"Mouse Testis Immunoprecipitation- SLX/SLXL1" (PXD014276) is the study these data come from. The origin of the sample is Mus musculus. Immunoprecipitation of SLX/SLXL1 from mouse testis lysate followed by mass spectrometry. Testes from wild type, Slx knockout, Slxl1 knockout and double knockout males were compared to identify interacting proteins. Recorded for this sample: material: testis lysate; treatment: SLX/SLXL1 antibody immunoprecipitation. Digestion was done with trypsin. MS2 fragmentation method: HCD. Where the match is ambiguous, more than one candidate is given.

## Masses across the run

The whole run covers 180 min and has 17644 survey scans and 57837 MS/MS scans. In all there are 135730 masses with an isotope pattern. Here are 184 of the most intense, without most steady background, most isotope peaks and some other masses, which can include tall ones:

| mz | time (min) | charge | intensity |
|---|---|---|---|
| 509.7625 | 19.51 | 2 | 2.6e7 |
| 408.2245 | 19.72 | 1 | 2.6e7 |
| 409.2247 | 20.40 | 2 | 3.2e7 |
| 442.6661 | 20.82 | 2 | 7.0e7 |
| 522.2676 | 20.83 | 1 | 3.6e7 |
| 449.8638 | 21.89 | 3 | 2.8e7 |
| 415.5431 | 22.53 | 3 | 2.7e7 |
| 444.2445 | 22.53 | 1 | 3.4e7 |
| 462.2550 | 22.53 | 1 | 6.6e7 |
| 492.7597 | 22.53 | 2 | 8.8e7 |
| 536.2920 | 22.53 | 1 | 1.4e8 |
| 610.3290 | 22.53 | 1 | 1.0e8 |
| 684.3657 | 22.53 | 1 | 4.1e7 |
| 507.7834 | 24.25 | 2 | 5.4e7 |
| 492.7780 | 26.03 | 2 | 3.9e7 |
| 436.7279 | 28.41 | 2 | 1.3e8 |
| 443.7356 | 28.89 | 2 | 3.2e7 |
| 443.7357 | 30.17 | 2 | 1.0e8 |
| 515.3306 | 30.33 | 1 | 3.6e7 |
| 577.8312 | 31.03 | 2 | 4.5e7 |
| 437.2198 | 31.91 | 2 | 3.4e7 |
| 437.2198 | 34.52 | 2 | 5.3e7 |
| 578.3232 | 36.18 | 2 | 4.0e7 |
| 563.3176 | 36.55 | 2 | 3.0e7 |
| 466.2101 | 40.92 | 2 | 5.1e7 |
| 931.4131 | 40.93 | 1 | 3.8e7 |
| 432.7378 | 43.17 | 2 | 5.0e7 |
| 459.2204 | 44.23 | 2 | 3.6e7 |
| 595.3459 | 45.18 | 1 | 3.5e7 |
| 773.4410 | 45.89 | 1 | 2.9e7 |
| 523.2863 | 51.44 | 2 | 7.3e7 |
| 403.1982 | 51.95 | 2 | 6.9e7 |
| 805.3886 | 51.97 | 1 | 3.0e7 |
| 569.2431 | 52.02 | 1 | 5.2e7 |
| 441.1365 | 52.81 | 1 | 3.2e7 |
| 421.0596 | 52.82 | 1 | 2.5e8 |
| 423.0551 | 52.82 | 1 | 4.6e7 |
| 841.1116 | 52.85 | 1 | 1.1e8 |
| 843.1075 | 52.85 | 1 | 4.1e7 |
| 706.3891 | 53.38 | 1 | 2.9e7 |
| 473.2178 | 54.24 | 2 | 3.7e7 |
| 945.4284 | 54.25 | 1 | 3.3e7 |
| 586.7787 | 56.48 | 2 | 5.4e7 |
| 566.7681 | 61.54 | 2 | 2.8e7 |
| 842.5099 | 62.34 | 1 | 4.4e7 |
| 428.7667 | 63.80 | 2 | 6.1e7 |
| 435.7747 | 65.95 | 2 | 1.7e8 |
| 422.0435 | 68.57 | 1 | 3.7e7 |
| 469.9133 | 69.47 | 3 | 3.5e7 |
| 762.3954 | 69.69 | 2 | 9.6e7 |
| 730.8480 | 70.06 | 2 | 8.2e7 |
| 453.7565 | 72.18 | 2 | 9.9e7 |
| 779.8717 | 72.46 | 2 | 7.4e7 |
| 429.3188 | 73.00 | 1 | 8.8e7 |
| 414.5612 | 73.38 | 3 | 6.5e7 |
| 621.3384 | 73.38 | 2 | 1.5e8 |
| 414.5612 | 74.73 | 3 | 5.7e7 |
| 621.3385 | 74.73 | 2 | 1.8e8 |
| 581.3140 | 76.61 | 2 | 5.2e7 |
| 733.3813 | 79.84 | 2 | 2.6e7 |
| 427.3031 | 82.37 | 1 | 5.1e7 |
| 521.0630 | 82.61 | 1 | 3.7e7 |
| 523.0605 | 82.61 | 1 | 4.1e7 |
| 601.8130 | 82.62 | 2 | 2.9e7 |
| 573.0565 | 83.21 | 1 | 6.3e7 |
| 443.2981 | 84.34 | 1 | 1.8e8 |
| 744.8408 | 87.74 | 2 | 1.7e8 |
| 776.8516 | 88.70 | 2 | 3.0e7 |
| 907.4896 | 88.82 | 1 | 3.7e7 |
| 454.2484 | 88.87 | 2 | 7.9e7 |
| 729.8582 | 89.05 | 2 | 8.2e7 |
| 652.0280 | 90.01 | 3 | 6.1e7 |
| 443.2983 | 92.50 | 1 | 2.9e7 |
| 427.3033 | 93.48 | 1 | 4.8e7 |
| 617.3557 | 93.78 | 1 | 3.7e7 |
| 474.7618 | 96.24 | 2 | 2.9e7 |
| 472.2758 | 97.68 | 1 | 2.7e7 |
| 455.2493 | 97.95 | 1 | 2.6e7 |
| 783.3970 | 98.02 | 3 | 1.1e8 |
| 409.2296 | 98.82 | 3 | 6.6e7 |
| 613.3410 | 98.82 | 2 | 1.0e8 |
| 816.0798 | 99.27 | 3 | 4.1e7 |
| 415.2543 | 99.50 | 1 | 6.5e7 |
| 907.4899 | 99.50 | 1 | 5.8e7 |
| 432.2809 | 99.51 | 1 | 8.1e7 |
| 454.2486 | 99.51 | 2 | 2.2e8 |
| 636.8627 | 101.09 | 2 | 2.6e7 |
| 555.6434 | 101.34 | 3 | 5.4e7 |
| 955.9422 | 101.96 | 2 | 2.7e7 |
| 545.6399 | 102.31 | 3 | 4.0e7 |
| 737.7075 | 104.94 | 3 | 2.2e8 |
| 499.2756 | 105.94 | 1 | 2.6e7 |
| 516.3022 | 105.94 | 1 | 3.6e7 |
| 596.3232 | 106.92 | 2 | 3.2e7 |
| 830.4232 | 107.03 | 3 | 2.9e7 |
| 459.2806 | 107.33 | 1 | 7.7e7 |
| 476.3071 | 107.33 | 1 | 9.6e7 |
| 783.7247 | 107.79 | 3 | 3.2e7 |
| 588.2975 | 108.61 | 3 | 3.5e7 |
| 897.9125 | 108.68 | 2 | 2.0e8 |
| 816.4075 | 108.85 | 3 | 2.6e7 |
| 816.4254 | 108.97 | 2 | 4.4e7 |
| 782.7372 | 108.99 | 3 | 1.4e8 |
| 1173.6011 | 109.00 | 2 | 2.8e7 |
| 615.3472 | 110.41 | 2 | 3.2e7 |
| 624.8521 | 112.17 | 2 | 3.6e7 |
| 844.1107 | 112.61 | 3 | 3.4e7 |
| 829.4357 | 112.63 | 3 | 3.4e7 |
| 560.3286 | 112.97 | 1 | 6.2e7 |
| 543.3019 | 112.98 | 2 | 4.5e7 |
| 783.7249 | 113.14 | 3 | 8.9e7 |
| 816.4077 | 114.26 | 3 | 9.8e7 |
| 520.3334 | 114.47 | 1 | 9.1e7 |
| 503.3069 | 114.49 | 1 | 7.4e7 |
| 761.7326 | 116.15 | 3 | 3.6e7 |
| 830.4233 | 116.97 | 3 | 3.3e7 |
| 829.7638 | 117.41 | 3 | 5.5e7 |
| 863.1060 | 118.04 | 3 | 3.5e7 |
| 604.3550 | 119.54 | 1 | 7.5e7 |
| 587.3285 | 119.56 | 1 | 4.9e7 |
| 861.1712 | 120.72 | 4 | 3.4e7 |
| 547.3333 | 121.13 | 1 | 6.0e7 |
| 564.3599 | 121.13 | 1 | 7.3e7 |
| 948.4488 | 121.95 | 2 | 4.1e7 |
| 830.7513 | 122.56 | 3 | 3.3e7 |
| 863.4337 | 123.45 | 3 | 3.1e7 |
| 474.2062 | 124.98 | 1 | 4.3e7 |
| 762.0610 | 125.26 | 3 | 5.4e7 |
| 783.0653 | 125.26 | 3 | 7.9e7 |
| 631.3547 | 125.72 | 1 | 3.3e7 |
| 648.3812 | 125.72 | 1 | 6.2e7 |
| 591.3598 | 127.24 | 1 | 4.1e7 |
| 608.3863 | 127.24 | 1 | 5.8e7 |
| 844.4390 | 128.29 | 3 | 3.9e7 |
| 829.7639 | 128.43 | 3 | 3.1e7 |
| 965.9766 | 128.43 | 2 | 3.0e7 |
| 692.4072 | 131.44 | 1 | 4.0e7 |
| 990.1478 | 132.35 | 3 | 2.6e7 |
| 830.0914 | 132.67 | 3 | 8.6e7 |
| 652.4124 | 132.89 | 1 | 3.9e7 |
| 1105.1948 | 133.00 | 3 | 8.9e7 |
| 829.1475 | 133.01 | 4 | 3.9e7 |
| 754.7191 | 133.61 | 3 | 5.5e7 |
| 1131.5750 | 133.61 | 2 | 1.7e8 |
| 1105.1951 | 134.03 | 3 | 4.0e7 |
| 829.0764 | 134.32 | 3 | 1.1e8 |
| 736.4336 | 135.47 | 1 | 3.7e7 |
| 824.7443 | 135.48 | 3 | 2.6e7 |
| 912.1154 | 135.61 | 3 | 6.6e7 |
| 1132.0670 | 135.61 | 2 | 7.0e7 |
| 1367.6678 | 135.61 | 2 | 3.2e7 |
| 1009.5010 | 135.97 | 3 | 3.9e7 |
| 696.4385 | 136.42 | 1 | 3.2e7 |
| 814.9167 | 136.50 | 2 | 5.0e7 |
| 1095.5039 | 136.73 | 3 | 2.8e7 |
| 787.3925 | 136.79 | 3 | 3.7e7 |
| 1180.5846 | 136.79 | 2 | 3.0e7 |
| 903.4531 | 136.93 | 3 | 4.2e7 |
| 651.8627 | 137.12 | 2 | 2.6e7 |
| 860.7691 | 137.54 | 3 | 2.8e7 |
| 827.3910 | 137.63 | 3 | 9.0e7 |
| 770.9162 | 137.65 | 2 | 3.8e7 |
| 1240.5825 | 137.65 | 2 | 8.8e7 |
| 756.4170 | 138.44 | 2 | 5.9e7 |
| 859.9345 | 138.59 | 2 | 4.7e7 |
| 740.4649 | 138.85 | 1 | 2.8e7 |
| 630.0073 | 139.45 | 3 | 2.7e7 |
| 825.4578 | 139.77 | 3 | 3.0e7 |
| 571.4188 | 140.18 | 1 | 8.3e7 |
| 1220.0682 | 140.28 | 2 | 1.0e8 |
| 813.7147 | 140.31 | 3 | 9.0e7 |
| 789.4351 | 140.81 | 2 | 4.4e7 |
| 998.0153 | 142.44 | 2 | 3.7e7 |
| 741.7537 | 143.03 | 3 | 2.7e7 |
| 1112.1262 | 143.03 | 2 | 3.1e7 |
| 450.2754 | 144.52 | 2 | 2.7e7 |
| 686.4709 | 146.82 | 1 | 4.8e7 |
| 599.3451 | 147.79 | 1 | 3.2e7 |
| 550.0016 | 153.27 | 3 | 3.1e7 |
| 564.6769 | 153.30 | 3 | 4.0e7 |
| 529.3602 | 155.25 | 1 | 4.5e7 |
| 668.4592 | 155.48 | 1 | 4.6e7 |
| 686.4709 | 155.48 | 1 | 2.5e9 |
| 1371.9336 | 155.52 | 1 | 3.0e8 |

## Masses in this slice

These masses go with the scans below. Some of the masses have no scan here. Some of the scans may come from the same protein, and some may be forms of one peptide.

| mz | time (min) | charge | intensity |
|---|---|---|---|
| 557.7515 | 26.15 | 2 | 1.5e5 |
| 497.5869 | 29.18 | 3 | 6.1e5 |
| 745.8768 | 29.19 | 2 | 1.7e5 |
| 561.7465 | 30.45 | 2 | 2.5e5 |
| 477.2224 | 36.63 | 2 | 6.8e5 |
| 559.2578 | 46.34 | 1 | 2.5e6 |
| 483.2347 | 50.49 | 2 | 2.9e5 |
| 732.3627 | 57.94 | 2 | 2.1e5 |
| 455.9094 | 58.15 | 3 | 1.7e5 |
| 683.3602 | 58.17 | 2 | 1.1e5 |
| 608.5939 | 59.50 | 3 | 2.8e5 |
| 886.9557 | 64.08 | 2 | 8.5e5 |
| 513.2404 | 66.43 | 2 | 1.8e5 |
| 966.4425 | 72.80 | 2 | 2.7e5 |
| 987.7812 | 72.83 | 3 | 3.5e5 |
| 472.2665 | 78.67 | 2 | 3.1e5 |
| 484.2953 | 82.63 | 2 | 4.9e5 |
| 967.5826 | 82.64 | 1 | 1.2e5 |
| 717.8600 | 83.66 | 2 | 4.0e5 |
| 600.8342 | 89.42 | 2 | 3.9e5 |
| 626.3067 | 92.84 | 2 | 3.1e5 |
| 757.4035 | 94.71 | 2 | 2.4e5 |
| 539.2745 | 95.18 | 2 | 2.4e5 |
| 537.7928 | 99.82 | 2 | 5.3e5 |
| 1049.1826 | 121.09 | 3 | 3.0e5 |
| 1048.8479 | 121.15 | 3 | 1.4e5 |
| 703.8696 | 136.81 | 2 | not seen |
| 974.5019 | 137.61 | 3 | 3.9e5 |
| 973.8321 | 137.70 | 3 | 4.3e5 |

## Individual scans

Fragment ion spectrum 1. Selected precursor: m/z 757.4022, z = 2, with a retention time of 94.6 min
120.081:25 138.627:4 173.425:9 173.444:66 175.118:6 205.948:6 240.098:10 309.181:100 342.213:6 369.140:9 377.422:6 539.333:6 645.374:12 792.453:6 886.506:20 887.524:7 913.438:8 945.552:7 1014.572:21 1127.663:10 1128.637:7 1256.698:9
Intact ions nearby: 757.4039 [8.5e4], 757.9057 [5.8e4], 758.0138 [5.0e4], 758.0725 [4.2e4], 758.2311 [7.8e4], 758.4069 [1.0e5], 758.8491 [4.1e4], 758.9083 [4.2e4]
Fragment matches: {"1014.572": "y_8", "886.506": "y_7", "645.374": "y_5", "1127.663": "y_9", "240.098": "b_2-18", "1256.698": "y_10", "369.140": "b_3-18", "175.118": "y_1"}
Putative peptide: EQELQQIIQQTR (0.99)
Protein: Centrosomal protein of 162 kDa (Cep162, Q6ZQ06)

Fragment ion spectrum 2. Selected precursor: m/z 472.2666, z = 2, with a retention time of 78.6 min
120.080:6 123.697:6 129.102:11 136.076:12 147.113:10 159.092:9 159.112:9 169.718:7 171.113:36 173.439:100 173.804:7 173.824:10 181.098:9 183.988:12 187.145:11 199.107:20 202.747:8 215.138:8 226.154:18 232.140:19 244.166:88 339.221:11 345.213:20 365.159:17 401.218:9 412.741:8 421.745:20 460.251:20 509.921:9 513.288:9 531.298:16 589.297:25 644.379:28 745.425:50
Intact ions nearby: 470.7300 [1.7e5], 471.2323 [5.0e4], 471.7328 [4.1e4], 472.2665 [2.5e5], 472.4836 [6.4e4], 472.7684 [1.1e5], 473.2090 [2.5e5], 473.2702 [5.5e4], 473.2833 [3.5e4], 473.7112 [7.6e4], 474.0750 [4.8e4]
Fragment matches: {"244.166": "y_2", "745.425": "y_6", "171.113": "a_2", "644.379": "y_5", "199.107": "b_2", "345.213": "y_3", "421.745": "y_7^2+", "226.154": "y_2-18", "531.298": "y_4", "129.102": "y_1-18", "187.145": "TL-28 internal", "147.113": "y_1", "513.288": "y_4-18", "159.092": "immonium W", "181.098": "b_2-18", "401.218": "TLW internal", "412.741": "y_7-18^2+", "215.138": "TL internal"}
Putative peptide: TPTLWTPK (0.99)
Protein: RIMS-binding protein 3 (Rimbp3, Q3V0F0)

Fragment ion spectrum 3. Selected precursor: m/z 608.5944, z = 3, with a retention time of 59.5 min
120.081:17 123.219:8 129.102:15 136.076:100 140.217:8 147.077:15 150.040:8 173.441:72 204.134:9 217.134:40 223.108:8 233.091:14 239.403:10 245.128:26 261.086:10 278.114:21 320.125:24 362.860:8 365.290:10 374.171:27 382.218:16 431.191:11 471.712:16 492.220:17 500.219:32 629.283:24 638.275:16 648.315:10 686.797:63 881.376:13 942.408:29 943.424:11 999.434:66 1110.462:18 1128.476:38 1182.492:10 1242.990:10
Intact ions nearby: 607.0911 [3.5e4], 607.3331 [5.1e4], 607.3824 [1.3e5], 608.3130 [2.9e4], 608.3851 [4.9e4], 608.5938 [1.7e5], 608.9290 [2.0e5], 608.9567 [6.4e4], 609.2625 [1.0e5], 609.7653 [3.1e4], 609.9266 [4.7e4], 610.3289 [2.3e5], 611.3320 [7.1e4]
Fragment matches: {"136.076": "immonium Y", "999.434": "y_9", "686.797": "y_12^2+", "217.134": "PF-28 internal", "1128.476": "y_10", "500.219": "y_9^2+", "942.408": "y_8", "374.171": "PFE internal", "245.128": "PF internal", "629.283": "y_5", "320.125": "b_3-18", "278.114": "YN internal", "1110.462": "y_10-18", "120.081": "immonium F", "492.220": "y_4", "638.275": "y_11^2+", "471.712": "y_8^2+", "147.077": "a_2", "129.102": "y_1-18", "431.191": "PFEG internal", "204.134": "y_2"}
Putative peptide: SSYNPFEGPSEHC[Carbamidomethyl]QGK (0.99)
Protein: RIMS-binding protein 3 (Rimbp3, Q3V0F0)

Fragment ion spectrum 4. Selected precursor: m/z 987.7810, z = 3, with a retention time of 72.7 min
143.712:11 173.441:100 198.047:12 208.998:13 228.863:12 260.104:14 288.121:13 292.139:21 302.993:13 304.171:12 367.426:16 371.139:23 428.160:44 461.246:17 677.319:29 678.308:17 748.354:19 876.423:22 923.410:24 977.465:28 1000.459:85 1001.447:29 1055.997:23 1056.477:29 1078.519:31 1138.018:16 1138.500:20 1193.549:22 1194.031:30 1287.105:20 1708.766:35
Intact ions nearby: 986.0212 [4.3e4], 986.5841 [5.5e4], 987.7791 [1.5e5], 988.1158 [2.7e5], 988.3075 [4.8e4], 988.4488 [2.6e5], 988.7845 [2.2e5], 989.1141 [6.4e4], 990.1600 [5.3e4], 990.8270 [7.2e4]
Fragment matches: {"1000.459": "y_19^2+", "428.160": "b_4-18", "1708.766": "y_16", "1078.519": "y_10", "677.319": "y_6", "977.465": "y_9", "923.410": "y_17^2+", "371.139": "b_3-18", "1193.549": "y_22-17^2+", "876.423": "y_8", "292.139": "PGH internal", "1287.105": "y_24^2+", "748.354": "y_7", "461.246": "y_4", "1138.018": "y_21^2+", "288.121": "ASE internal"}
Putative peptide: EMQGLQFQPGHPSETSETTQASESQAR (0.90)
Protein: RIMS-binding protein 3 (Rimbp3, Q3V0F0)

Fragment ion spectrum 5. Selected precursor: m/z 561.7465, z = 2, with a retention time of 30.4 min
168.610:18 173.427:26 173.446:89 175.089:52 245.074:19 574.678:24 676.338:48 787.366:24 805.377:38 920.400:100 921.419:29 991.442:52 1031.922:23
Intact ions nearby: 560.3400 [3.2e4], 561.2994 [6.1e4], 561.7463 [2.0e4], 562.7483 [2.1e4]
Fragment matches: {"920.400": "y_8", "991.442": "y_9", "175.089": "a_2", "676.338": "y_6", "805.377": "y_7", "787.366": "y_7-18"}
Putative peptide: MADENSNVSR (0.90)
Protein: RIMS-binding protein 3 (Rimbp3, Q3V0F0)

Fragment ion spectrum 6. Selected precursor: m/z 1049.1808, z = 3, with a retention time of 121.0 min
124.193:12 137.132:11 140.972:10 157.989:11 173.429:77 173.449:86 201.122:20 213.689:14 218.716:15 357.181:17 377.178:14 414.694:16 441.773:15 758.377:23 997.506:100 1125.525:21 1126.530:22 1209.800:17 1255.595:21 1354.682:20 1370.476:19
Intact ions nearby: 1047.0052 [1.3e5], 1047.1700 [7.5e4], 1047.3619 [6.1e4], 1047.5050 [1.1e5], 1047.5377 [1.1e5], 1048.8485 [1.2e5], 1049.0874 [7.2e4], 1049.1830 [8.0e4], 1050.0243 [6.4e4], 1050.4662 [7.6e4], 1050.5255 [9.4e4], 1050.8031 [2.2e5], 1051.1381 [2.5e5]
Fragment matches: {"997.506": "y_10", "758.377": "y_7", "1126.530": "y_11", "1255.595": "y_12", "1354.682": "y_13", "201.122": "a_2", "357.181": "b_3", "377.178": "y_3"}
Putative peptide: DIQPPAC[Carbamidomethyl]LSQQENPVIVEEPAAGPQVSDR at M+1 (0.85)
Protein: RIMS-binding protein 3 (Rimbp3, Q3V0F0)

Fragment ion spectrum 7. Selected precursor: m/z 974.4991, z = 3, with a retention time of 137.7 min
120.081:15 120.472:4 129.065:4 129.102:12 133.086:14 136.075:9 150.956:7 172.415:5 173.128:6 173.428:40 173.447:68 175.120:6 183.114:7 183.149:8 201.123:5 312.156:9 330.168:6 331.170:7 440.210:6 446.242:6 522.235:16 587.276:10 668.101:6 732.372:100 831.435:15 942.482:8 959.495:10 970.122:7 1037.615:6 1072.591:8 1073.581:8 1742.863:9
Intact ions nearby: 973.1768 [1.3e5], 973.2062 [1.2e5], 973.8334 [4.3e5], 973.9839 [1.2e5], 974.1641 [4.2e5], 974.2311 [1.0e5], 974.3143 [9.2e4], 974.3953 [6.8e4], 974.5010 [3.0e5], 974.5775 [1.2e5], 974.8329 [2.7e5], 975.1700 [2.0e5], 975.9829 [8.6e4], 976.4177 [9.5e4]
Fragment matches: {"732.372": "y_6", "522.235": "y_4", "120.081": "immonium F", "831.435": "y_7", "129.102": "y_1-18", "959.495": "y_8", "312.156": "b_3-18", "942.482": "y_8-17", "1072.591": "y_9", "183.114": "b_2-18", "330.168": "b_3", "173.128": "a_2", "201.123": "b_2", "129.065": "AG internal"}
Putative peptide: VTEVADATAGNTLLEFSQLQVPLSC[Carbamidomethyl]QK at M+2 (0.90)
Protein: RIMS-binding protein 3 (Rimbp3, Q3V0F0)

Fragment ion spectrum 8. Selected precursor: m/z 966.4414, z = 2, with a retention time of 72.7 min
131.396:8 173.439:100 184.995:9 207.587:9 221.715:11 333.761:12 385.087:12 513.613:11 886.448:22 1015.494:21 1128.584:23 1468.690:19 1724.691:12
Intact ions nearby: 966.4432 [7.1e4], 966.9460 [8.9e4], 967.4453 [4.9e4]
Fragment matches: {"1128.584": "y_10", "886.448": "y_8", "1015.494": "y_9", "1468.690": "y_13"}
Putative peptide: MTSGSPDQLETDANNPVR (0.60)
Protein: RIMS-binding protein 3 (Rimbp3, Q3V0F0), if the peptide is right

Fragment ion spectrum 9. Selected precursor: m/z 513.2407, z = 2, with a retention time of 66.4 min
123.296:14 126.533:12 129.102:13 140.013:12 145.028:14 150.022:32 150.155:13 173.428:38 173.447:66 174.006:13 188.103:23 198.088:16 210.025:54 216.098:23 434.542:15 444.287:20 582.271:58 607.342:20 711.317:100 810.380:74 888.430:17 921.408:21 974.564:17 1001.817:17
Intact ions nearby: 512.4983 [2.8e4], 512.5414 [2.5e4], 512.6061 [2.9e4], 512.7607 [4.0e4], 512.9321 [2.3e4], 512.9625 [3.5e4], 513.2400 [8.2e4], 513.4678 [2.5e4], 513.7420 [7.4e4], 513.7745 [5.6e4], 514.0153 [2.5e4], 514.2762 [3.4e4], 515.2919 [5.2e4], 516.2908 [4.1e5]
Fragment matches: {"711.317": "y_5", "810.380": "y_6", "582.271": "y_4", "188.103": "a_2", "216.098": "b_2", "198.088": "b_2-18"}
Putative peptide: NTVEFMER (0.90)
Protein: Centrosomal protein of 162 kDa (Cep162, Q6ZQ06)

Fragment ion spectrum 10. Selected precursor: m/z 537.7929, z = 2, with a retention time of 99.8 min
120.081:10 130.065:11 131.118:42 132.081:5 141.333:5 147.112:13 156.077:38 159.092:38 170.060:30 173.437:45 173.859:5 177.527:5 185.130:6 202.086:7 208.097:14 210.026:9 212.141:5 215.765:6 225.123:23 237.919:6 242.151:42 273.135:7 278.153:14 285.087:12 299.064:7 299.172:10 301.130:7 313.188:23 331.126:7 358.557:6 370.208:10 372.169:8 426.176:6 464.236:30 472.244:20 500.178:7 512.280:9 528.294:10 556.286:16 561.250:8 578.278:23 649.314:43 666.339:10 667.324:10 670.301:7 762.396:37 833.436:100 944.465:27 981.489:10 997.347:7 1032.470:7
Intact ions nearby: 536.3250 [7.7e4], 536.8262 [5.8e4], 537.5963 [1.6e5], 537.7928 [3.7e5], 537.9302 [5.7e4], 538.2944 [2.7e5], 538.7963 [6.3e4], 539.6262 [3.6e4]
Fragment matches: {"833.436": "y_7", "649.314": "y_5", "242.151": "b_2", "159.092": "immonium W", "762.396": "y_6", "464.236": "y_3", "944.465": "y_8-17", "225.123": "b_2-17", "313.188": "b_3", "578.278": "y_4", "278.153": "y_2", "147.112": "y_1", "299.172": "LAN internal", "370.208": "ALAN internal", "561.250": "y_4-17", "372.169": "ANW internal", "301.130": "NW internal", "273.135": "NW-28 internal", "185.130": "AL internal"}
Putative peptide: LQALANWMK (0.99)
Protein: RIMS-binding protein 3 (Rimbp3, Q3V0F0)

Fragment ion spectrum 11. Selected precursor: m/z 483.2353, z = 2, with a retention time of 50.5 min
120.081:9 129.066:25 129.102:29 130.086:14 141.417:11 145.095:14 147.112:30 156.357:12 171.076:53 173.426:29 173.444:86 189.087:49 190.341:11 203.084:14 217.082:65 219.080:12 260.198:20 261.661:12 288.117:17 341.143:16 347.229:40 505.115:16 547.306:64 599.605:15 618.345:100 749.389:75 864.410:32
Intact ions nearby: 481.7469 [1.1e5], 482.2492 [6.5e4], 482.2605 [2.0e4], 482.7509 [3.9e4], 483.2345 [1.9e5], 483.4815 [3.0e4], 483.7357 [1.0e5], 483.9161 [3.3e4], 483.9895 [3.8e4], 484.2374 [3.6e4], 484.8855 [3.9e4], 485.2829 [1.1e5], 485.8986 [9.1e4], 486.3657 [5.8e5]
Fragment matches: {"618.345": "y_6", "749.389": "y_7", "217.082": "b_2", "547.306": "y_5", "189.087": "a_2", "347.229": "y_3", "864.410": "y_8", "147.112": "y_1", "129.102": "y_1-18", "260.198": "y_2", "288.117": "AES internal", "203.084": "MA internal", "130.086": "y_1-17"}
Putative peptide: TDMAAESLK (0.99)
Protein: RIMS-binding protein 3 (Rimbp3, Q3V0F0)

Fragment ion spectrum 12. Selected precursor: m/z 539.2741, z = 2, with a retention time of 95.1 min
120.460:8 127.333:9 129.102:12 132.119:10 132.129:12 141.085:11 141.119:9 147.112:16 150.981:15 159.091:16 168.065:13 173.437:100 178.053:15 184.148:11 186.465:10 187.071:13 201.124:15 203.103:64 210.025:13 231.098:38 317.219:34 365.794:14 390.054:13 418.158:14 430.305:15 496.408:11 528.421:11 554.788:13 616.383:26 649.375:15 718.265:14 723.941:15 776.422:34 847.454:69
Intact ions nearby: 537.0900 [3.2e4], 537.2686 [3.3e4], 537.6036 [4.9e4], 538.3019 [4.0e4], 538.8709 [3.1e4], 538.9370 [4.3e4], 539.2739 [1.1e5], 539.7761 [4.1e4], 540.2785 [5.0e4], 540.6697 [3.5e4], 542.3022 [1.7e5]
Fragment matches: {"847.454": "y_7", "203.103": "a_2", "231.098": "b_2", "776.422": "y_6", "317.219": "y_3", "616.383": "y_5", "159.091": "immonium W", "147.112": "y_1", "430.305": "y_4", "418.158": "AC[Carbamidomethyl]W internal", "129.102": "y_1-18"}
Putative peptide: TEAC[Carbamidomethyl]WLGLK (0.99)
Protein: RIMS-binding protein 3 (Rimbp3, Q3V0F0)

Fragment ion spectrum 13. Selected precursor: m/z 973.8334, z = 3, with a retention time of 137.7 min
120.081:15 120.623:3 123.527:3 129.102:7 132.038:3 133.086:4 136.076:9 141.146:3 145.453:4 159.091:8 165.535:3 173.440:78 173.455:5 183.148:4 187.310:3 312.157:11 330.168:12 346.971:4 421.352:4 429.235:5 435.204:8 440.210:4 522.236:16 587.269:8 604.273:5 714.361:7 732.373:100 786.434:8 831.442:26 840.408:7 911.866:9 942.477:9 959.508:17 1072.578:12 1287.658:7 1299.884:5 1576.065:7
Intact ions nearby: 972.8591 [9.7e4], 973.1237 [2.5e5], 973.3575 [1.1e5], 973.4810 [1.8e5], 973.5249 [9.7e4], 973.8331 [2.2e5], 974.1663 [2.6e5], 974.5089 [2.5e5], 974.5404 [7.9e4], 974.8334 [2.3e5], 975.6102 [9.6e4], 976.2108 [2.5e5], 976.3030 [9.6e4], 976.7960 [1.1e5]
Fragment matches: {"732.373": "y_6", "831.442": "y_7", "959.508": "y_8", "522.236": "y_4", "120.081": "immonium F", "1072.578": "y_9", "330.168": "b_3", "312.157": "b_3-18", "942.477": "y_8-17", "435.204": "y_3", "714.361": "y_6-18", "1287.658": "y_11", "129.102": "y_1-18", "840.408": "b_9-18", "429.235": "b_4"}
Putative peptide: VTEVADATAGNTLLEFSQLQVPLSC[Carbamidomethyl]QK (0.90)
Protein: RIMS-binding protein 3 (Rimbp3, Q3V0F0)

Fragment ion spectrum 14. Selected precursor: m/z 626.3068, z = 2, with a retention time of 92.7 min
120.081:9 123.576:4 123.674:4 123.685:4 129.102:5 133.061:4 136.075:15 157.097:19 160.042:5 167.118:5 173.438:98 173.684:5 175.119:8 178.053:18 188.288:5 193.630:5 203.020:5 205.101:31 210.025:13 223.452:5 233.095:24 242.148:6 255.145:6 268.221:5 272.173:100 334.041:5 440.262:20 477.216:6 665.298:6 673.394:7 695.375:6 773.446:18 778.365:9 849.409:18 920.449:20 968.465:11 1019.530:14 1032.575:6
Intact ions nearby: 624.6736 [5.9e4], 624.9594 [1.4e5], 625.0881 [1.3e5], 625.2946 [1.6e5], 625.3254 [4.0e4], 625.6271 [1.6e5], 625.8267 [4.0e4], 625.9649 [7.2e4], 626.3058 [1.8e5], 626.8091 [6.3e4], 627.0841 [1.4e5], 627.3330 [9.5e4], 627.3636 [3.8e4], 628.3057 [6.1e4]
Fragment matches: {"272.173": "y_2", "205.101": "a_2", "233.095": "b_2", "920.449": "y_8", "849.409": "y_7", "136.075": "immonium Y", "1019.530": "y_9", "778.365": "y_6", "175.119": "y_1", "255.145": "y_2-17", "665.298": "y_5", "242.148": "VAA internal"}
Putative peptide: TMVAALDYDPR (0.99)
Protein: RIMS-binding protein 3 (Rimbp3, Q3V0F0)

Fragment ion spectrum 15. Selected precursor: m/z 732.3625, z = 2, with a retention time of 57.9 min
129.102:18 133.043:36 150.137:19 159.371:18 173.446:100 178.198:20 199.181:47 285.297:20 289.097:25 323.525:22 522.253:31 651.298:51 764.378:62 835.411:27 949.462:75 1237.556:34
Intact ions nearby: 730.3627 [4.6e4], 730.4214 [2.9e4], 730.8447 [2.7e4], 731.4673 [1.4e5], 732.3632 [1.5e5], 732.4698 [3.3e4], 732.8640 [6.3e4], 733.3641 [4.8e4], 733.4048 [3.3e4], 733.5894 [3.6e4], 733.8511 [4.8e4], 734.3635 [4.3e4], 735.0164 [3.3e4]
Fragment matches: {"949.462": "y_9", "764.378": "y_7", "651.298": "y_6", "199.181": "a_2", "133.043": "immonium C(cam)", "1237.556": "y_11", "522.253": "y_5", "835.411": "y_8", "289.097": "C[Carbamidomethyl]Q internal", "129.102": "y_1-18"}
Putative peptide: LLC[Carbamidomethyl]QNAIENSSSK (0.99)
Protein: Centrosomal protein of 162 kDa (Cep162, Q6ZQ06)

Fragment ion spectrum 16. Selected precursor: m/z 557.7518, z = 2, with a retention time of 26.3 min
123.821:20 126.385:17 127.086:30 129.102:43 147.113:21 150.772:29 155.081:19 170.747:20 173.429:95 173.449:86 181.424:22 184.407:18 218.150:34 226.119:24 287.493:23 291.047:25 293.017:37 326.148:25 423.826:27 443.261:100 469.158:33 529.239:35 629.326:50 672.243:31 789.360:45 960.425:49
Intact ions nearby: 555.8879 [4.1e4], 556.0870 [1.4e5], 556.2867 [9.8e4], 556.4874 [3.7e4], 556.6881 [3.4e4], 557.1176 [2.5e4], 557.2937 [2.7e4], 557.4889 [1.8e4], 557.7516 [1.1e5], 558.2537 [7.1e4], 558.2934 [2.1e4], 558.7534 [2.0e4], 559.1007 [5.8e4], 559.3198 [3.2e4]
Fragment matches: {"443.261": "y_4", "629.326": "y_6", "960.425": "y_9", "789.360": "y_7", "129.102": "y_1-18", "529.239": "y_10^2+", "218.150": "y_2", "469.158": "b_5-17", "672.243": "b_7", "127.086": "a_2", "326.148": "b_4", "226.119": "PQ internal", "147.113": "y_1", "155.081": "b_2"}
Putative peptide: GPGNC[Carbamidomethyl]GEPQAK (0.99)
Protein: RIMS-binding protein 3 (Rimbp3, Q3V0F0)

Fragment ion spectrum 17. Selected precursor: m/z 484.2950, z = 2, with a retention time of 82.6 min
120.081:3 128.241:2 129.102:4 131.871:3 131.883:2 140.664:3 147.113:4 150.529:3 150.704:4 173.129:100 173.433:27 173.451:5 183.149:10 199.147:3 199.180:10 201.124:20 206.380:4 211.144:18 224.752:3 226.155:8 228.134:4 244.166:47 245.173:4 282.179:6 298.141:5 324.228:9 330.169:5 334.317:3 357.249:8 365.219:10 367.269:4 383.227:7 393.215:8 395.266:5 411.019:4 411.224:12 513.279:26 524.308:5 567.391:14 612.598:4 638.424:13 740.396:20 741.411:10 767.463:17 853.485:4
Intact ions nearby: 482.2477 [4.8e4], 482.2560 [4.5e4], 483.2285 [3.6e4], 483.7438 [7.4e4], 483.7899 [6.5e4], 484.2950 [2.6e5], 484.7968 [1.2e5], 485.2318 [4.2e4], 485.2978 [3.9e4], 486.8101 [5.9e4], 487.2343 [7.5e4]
Fragment matches: {"173.129": "a_2", "244.166": "y_2", "201.124": "b_2", "211.144": "PI internal", "767.463": "y_7", "567.391": "y_5", "638.424": "y_6", "411.224": "LEAP internal", "183.149": "PI-28 internal", "324.228": "PII internal", "357.249": "y_3", "226.155": "y_2-18", "282.179": "API internal", "298.141": "EAP internal", "395.266": "APII internal", "330.169": "b_3", "147.113": "y_1", "129.102": "y_1-18"}
Putative peptide: SLEAPIIPK (0.99)
Protein: RIMS-binding protein 3 (Rimbp3, Q3V0F0)

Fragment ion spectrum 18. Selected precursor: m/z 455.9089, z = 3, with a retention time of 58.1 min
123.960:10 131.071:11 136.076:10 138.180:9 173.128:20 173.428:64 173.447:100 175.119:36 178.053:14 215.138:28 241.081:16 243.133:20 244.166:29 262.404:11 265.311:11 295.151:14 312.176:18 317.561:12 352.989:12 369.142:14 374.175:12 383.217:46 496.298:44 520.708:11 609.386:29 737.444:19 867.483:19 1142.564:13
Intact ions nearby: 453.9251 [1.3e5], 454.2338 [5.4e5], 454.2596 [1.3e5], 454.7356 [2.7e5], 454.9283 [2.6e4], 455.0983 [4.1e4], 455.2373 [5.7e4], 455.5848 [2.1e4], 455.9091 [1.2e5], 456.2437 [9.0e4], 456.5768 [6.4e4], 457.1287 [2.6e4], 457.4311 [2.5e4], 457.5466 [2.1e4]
Fragment matches: {"383.217": "y_3", "496.298": "y_4", "175.119": "y_1", "609.386": "y_5", "215.138": "a_2", "243.133": "b_2", "737.444": "y_6", "312.176": "y_2", "295.151": "y_2-17"}
Putative peptide: LEEQEQLLAHR (0.99)
Protein: Centrosomal protein of 162 kDa (Cep162, Q6ZQ06)

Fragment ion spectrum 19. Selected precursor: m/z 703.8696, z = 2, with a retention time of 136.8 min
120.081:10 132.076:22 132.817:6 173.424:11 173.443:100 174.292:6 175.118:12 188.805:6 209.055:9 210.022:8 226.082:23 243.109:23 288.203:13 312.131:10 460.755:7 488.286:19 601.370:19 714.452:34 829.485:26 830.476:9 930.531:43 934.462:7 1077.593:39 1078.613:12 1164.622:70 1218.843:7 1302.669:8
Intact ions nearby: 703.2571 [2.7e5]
Fragment matches: {"1164.622": "y_10", "930.531": "y_8", "1077.593": "y_9", "714.452": "y_6", "829.485": "y_7", "243.109": "b_2", "226.082": "b_2-17", "601.370": "y_5", "488.286": "y_4", "288.203": "y_2", "175.118": "y_1", "120.081": "immonium F", "312.131": "b_3-18"}
Putative peptide: NQSFTDLLAELR (0.99)
Protein: Centrosomal protein of 162 kDa (Cep162, Q6ZQ06)

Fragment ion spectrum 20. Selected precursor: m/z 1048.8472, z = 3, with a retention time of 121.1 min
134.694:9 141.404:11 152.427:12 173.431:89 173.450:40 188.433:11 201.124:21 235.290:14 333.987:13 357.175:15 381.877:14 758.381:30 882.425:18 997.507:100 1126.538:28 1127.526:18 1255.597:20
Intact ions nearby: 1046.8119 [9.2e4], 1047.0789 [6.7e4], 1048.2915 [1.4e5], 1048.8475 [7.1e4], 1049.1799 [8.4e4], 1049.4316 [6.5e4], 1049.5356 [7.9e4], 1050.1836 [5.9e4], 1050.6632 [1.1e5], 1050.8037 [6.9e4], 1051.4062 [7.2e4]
Fragment matches: {"997.507": "y_10", "758.381": "y_7", "1126.538": "y_11", "201.124": "a_2", "1255.597": "y_12", "357.175": "b_3"}
Putative peptide: DIQPPAC[Carbamidomethyl]LSQQENPVIVEEPAAGPQVSDR (0.60)
Protein: RIMS-binding protein 3 (Rimbp3, Q3V0F0), if the peptide is right

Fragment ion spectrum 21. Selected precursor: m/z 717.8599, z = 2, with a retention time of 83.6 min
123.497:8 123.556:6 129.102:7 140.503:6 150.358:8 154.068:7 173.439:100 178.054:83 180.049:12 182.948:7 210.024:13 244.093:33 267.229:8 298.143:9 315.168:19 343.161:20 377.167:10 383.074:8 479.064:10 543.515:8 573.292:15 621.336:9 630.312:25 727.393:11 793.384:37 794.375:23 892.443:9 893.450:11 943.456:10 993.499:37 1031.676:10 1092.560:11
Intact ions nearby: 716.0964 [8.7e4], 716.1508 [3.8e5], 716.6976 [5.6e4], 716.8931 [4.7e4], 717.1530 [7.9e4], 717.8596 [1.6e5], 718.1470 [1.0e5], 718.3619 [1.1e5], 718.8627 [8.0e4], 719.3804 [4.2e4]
Fragment matches: {"793.384": "y_7", "993.499": "y_9", "244.093": "b_3", "630.312": "y_6", "343.161": "b_4", "315.168": "a_4", "573.292": "y_5", "1092.560": "y_10", "377.167": "y_3", "892.443": "y_8", "129.102": "y_1-18"}
Putative peptide: AGDVVTVYGPVDDK (0.99)
Protein: RIMS-binding protein 3 (Rimbp3, Q3V0F0)

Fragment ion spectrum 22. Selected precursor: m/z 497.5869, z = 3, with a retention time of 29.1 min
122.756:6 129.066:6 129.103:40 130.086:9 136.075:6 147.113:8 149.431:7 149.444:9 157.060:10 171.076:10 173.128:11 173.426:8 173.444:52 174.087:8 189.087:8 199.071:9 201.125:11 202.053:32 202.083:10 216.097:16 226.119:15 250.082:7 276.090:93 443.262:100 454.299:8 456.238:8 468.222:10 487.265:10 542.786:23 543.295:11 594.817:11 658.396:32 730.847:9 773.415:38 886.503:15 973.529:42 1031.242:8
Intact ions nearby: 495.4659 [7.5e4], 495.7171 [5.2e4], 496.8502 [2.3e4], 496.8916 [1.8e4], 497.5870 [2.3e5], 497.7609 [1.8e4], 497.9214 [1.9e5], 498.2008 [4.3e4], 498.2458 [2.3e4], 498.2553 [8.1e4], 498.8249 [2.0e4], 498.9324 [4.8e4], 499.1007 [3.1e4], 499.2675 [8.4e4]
Fragment matches: {"443.262": "y_4", "973.529": "y_9", "129.103": "y_1-18", "773.415": "y_7", "658.396": "y_6", "542.786": "y_10-17^2+", "216.097": "SQ internal", "226.119": "PQ internal", "886.503": "y_8", "594.817": "y_11^2+", "201.125": "y_2-17", "202.083": "b_2", "171.076": "ST-18 internal", "487.265": "y_9^2+", "130.086": "y_1-17", "174.087": "a_2", "189.087": "ST internal", "147.113": "y_1"}
Putative peptide: NSTSQSLDSKPQAK (0.99)
Protein: RIMS-binding protein 3 (Rimbp3, Q3V0F0)

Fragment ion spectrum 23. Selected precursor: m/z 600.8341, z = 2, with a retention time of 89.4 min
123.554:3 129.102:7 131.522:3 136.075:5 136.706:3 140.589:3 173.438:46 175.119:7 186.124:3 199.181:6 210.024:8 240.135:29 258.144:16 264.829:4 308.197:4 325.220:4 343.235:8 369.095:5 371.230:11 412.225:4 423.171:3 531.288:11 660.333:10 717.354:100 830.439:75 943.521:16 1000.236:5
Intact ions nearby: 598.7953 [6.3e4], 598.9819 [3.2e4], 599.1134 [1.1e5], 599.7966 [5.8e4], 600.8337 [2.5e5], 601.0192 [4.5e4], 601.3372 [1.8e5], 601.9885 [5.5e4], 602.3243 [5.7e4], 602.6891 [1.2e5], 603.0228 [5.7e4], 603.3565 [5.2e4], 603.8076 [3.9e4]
Fragment matches: {"717.354": "y_6", "830.439": "y_7", "240.135": "b_3-18", "943.521": "y_8", "258.144": "b_3", "531.288": "y_4", "371.230": "b_4", "660.333": "y_5", "343.235": "a_4", "175.119": "y_1"}
Putative peptide: GSLLLGEVQER (0.99)
Protein: RIMS-binding protein 3 (Rimbp3, Q3V0F0)

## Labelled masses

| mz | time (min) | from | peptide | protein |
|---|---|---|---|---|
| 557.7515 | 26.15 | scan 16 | GPGNC[Carbamidomethyl]GEPQAK | Rimbp3 |
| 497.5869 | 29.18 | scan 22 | NSTSQSLDSKPQAK | Rimbp3 |
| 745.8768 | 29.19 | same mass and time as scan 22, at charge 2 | NSTSQSLDSKPQAK | Rimbp3 |
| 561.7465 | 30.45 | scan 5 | MADENSNVSR | Rimbp3 |
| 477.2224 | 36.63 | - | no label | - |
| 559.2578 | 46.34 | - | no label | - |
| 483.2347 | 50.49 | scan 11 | TDMAAESLK | Rimbp3 |
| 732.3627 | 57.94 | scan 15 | LLC[Carbamidomethyl]QNAIENSSSK | Cep162 |
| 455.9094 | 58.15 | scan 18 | LEEQEQLLAHR | Cep162 |
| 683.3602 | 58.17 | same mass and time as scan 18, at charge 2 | LEEQEQLLAHR | Cep162 |
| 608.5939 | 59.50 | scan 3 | SSYNPFEGPSEHC[Carbamidomethyl]QGK | Rimbp3 |
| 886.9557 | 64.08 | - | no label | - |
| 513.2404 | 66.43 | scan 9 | NTVEFMER | Cep162 |
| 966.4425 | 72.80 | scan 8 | MTSGSPDQLETDANNPVR (uncertain) | Rimbp3, if the peptide is right |
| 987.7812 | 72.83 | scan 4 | EMQGLQFQPGHPSETSETTQASESQAR | Rimbp3 |
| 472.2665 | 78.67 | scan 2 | TPTLWTPK | Rimbp3 |
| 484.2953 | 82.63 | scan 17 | SLEAPIIPK | Rimbp3 |
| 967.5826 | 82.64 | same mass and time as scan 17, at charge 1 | SLEAPIIPK | Rimbp3 |
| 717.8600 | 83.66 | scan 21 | AGDVVTVYGPVDDK | Rimbp3 |
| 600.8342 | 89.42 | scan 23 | GSLLLGEVQER | Rimbp3 |
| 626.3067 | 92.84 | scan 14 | TMVAALDYDPR | Rimbp3 |
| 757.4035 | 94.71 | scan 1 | EQELQQIIQQTR | Cep162 |
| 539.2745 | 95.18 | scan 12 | TEAC[Carbamidomethyl]WLGLK | Rimbp3 |
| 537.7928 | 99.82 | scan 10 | LQALANWMK | Rimbp3 |
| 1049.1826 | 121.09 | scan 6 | DIQPPAC[Carbamidomethyl]LSQQENPVIVEEPAAGPQVSDR at M+1 | Rimbp3 |
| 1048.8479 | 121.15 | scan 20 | DIQPPAC[Carbamidomethyl]LSQQENPVIVEEPAAGPQVSDR (uncertain) | Rimbp3, if the peptide is right |
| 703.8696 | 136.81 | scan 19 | NQSFTDLLAELR | Cep162 |
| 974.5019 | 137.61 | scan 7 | VTEVADATAGNTLLEFSQLQVPLSC[Carbamidomethyl]QK at M+2 | Rimbp3 |
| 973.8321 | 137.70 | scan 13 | VTEVADATAGNTLLEFSQLQVPLSC[Carbamidomethyl]QK | Rimbp3 |

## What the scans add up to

- Scans 1, 9, 15, 18 and 19: 5 peptides of Centrosomal protein of 162 kDa (Cep162, Q6ZQ06). These scans cover residues 778-789, 957-964, 1002-1012, 1233-1245 and 1330-1341 of its 1403 residues.
- Scans 2, 3, 4, 5, 6, 7, 10, 11, 12, 13, 14, 16, 17, 21, 22 and 23: 15 peptides of RIMS-binding protein 3 (Rimbp3, Q3V0F0). These scans cover residues 605-613, 615-624, 676-702, 724-766, 815-823, 831-846, 919-929, 941-949, 952-960, 1122-1148, 1212-1222, 1532-1550 and 1566-1579 of its 1606 residues. Scans 8 and 20 may belong here too.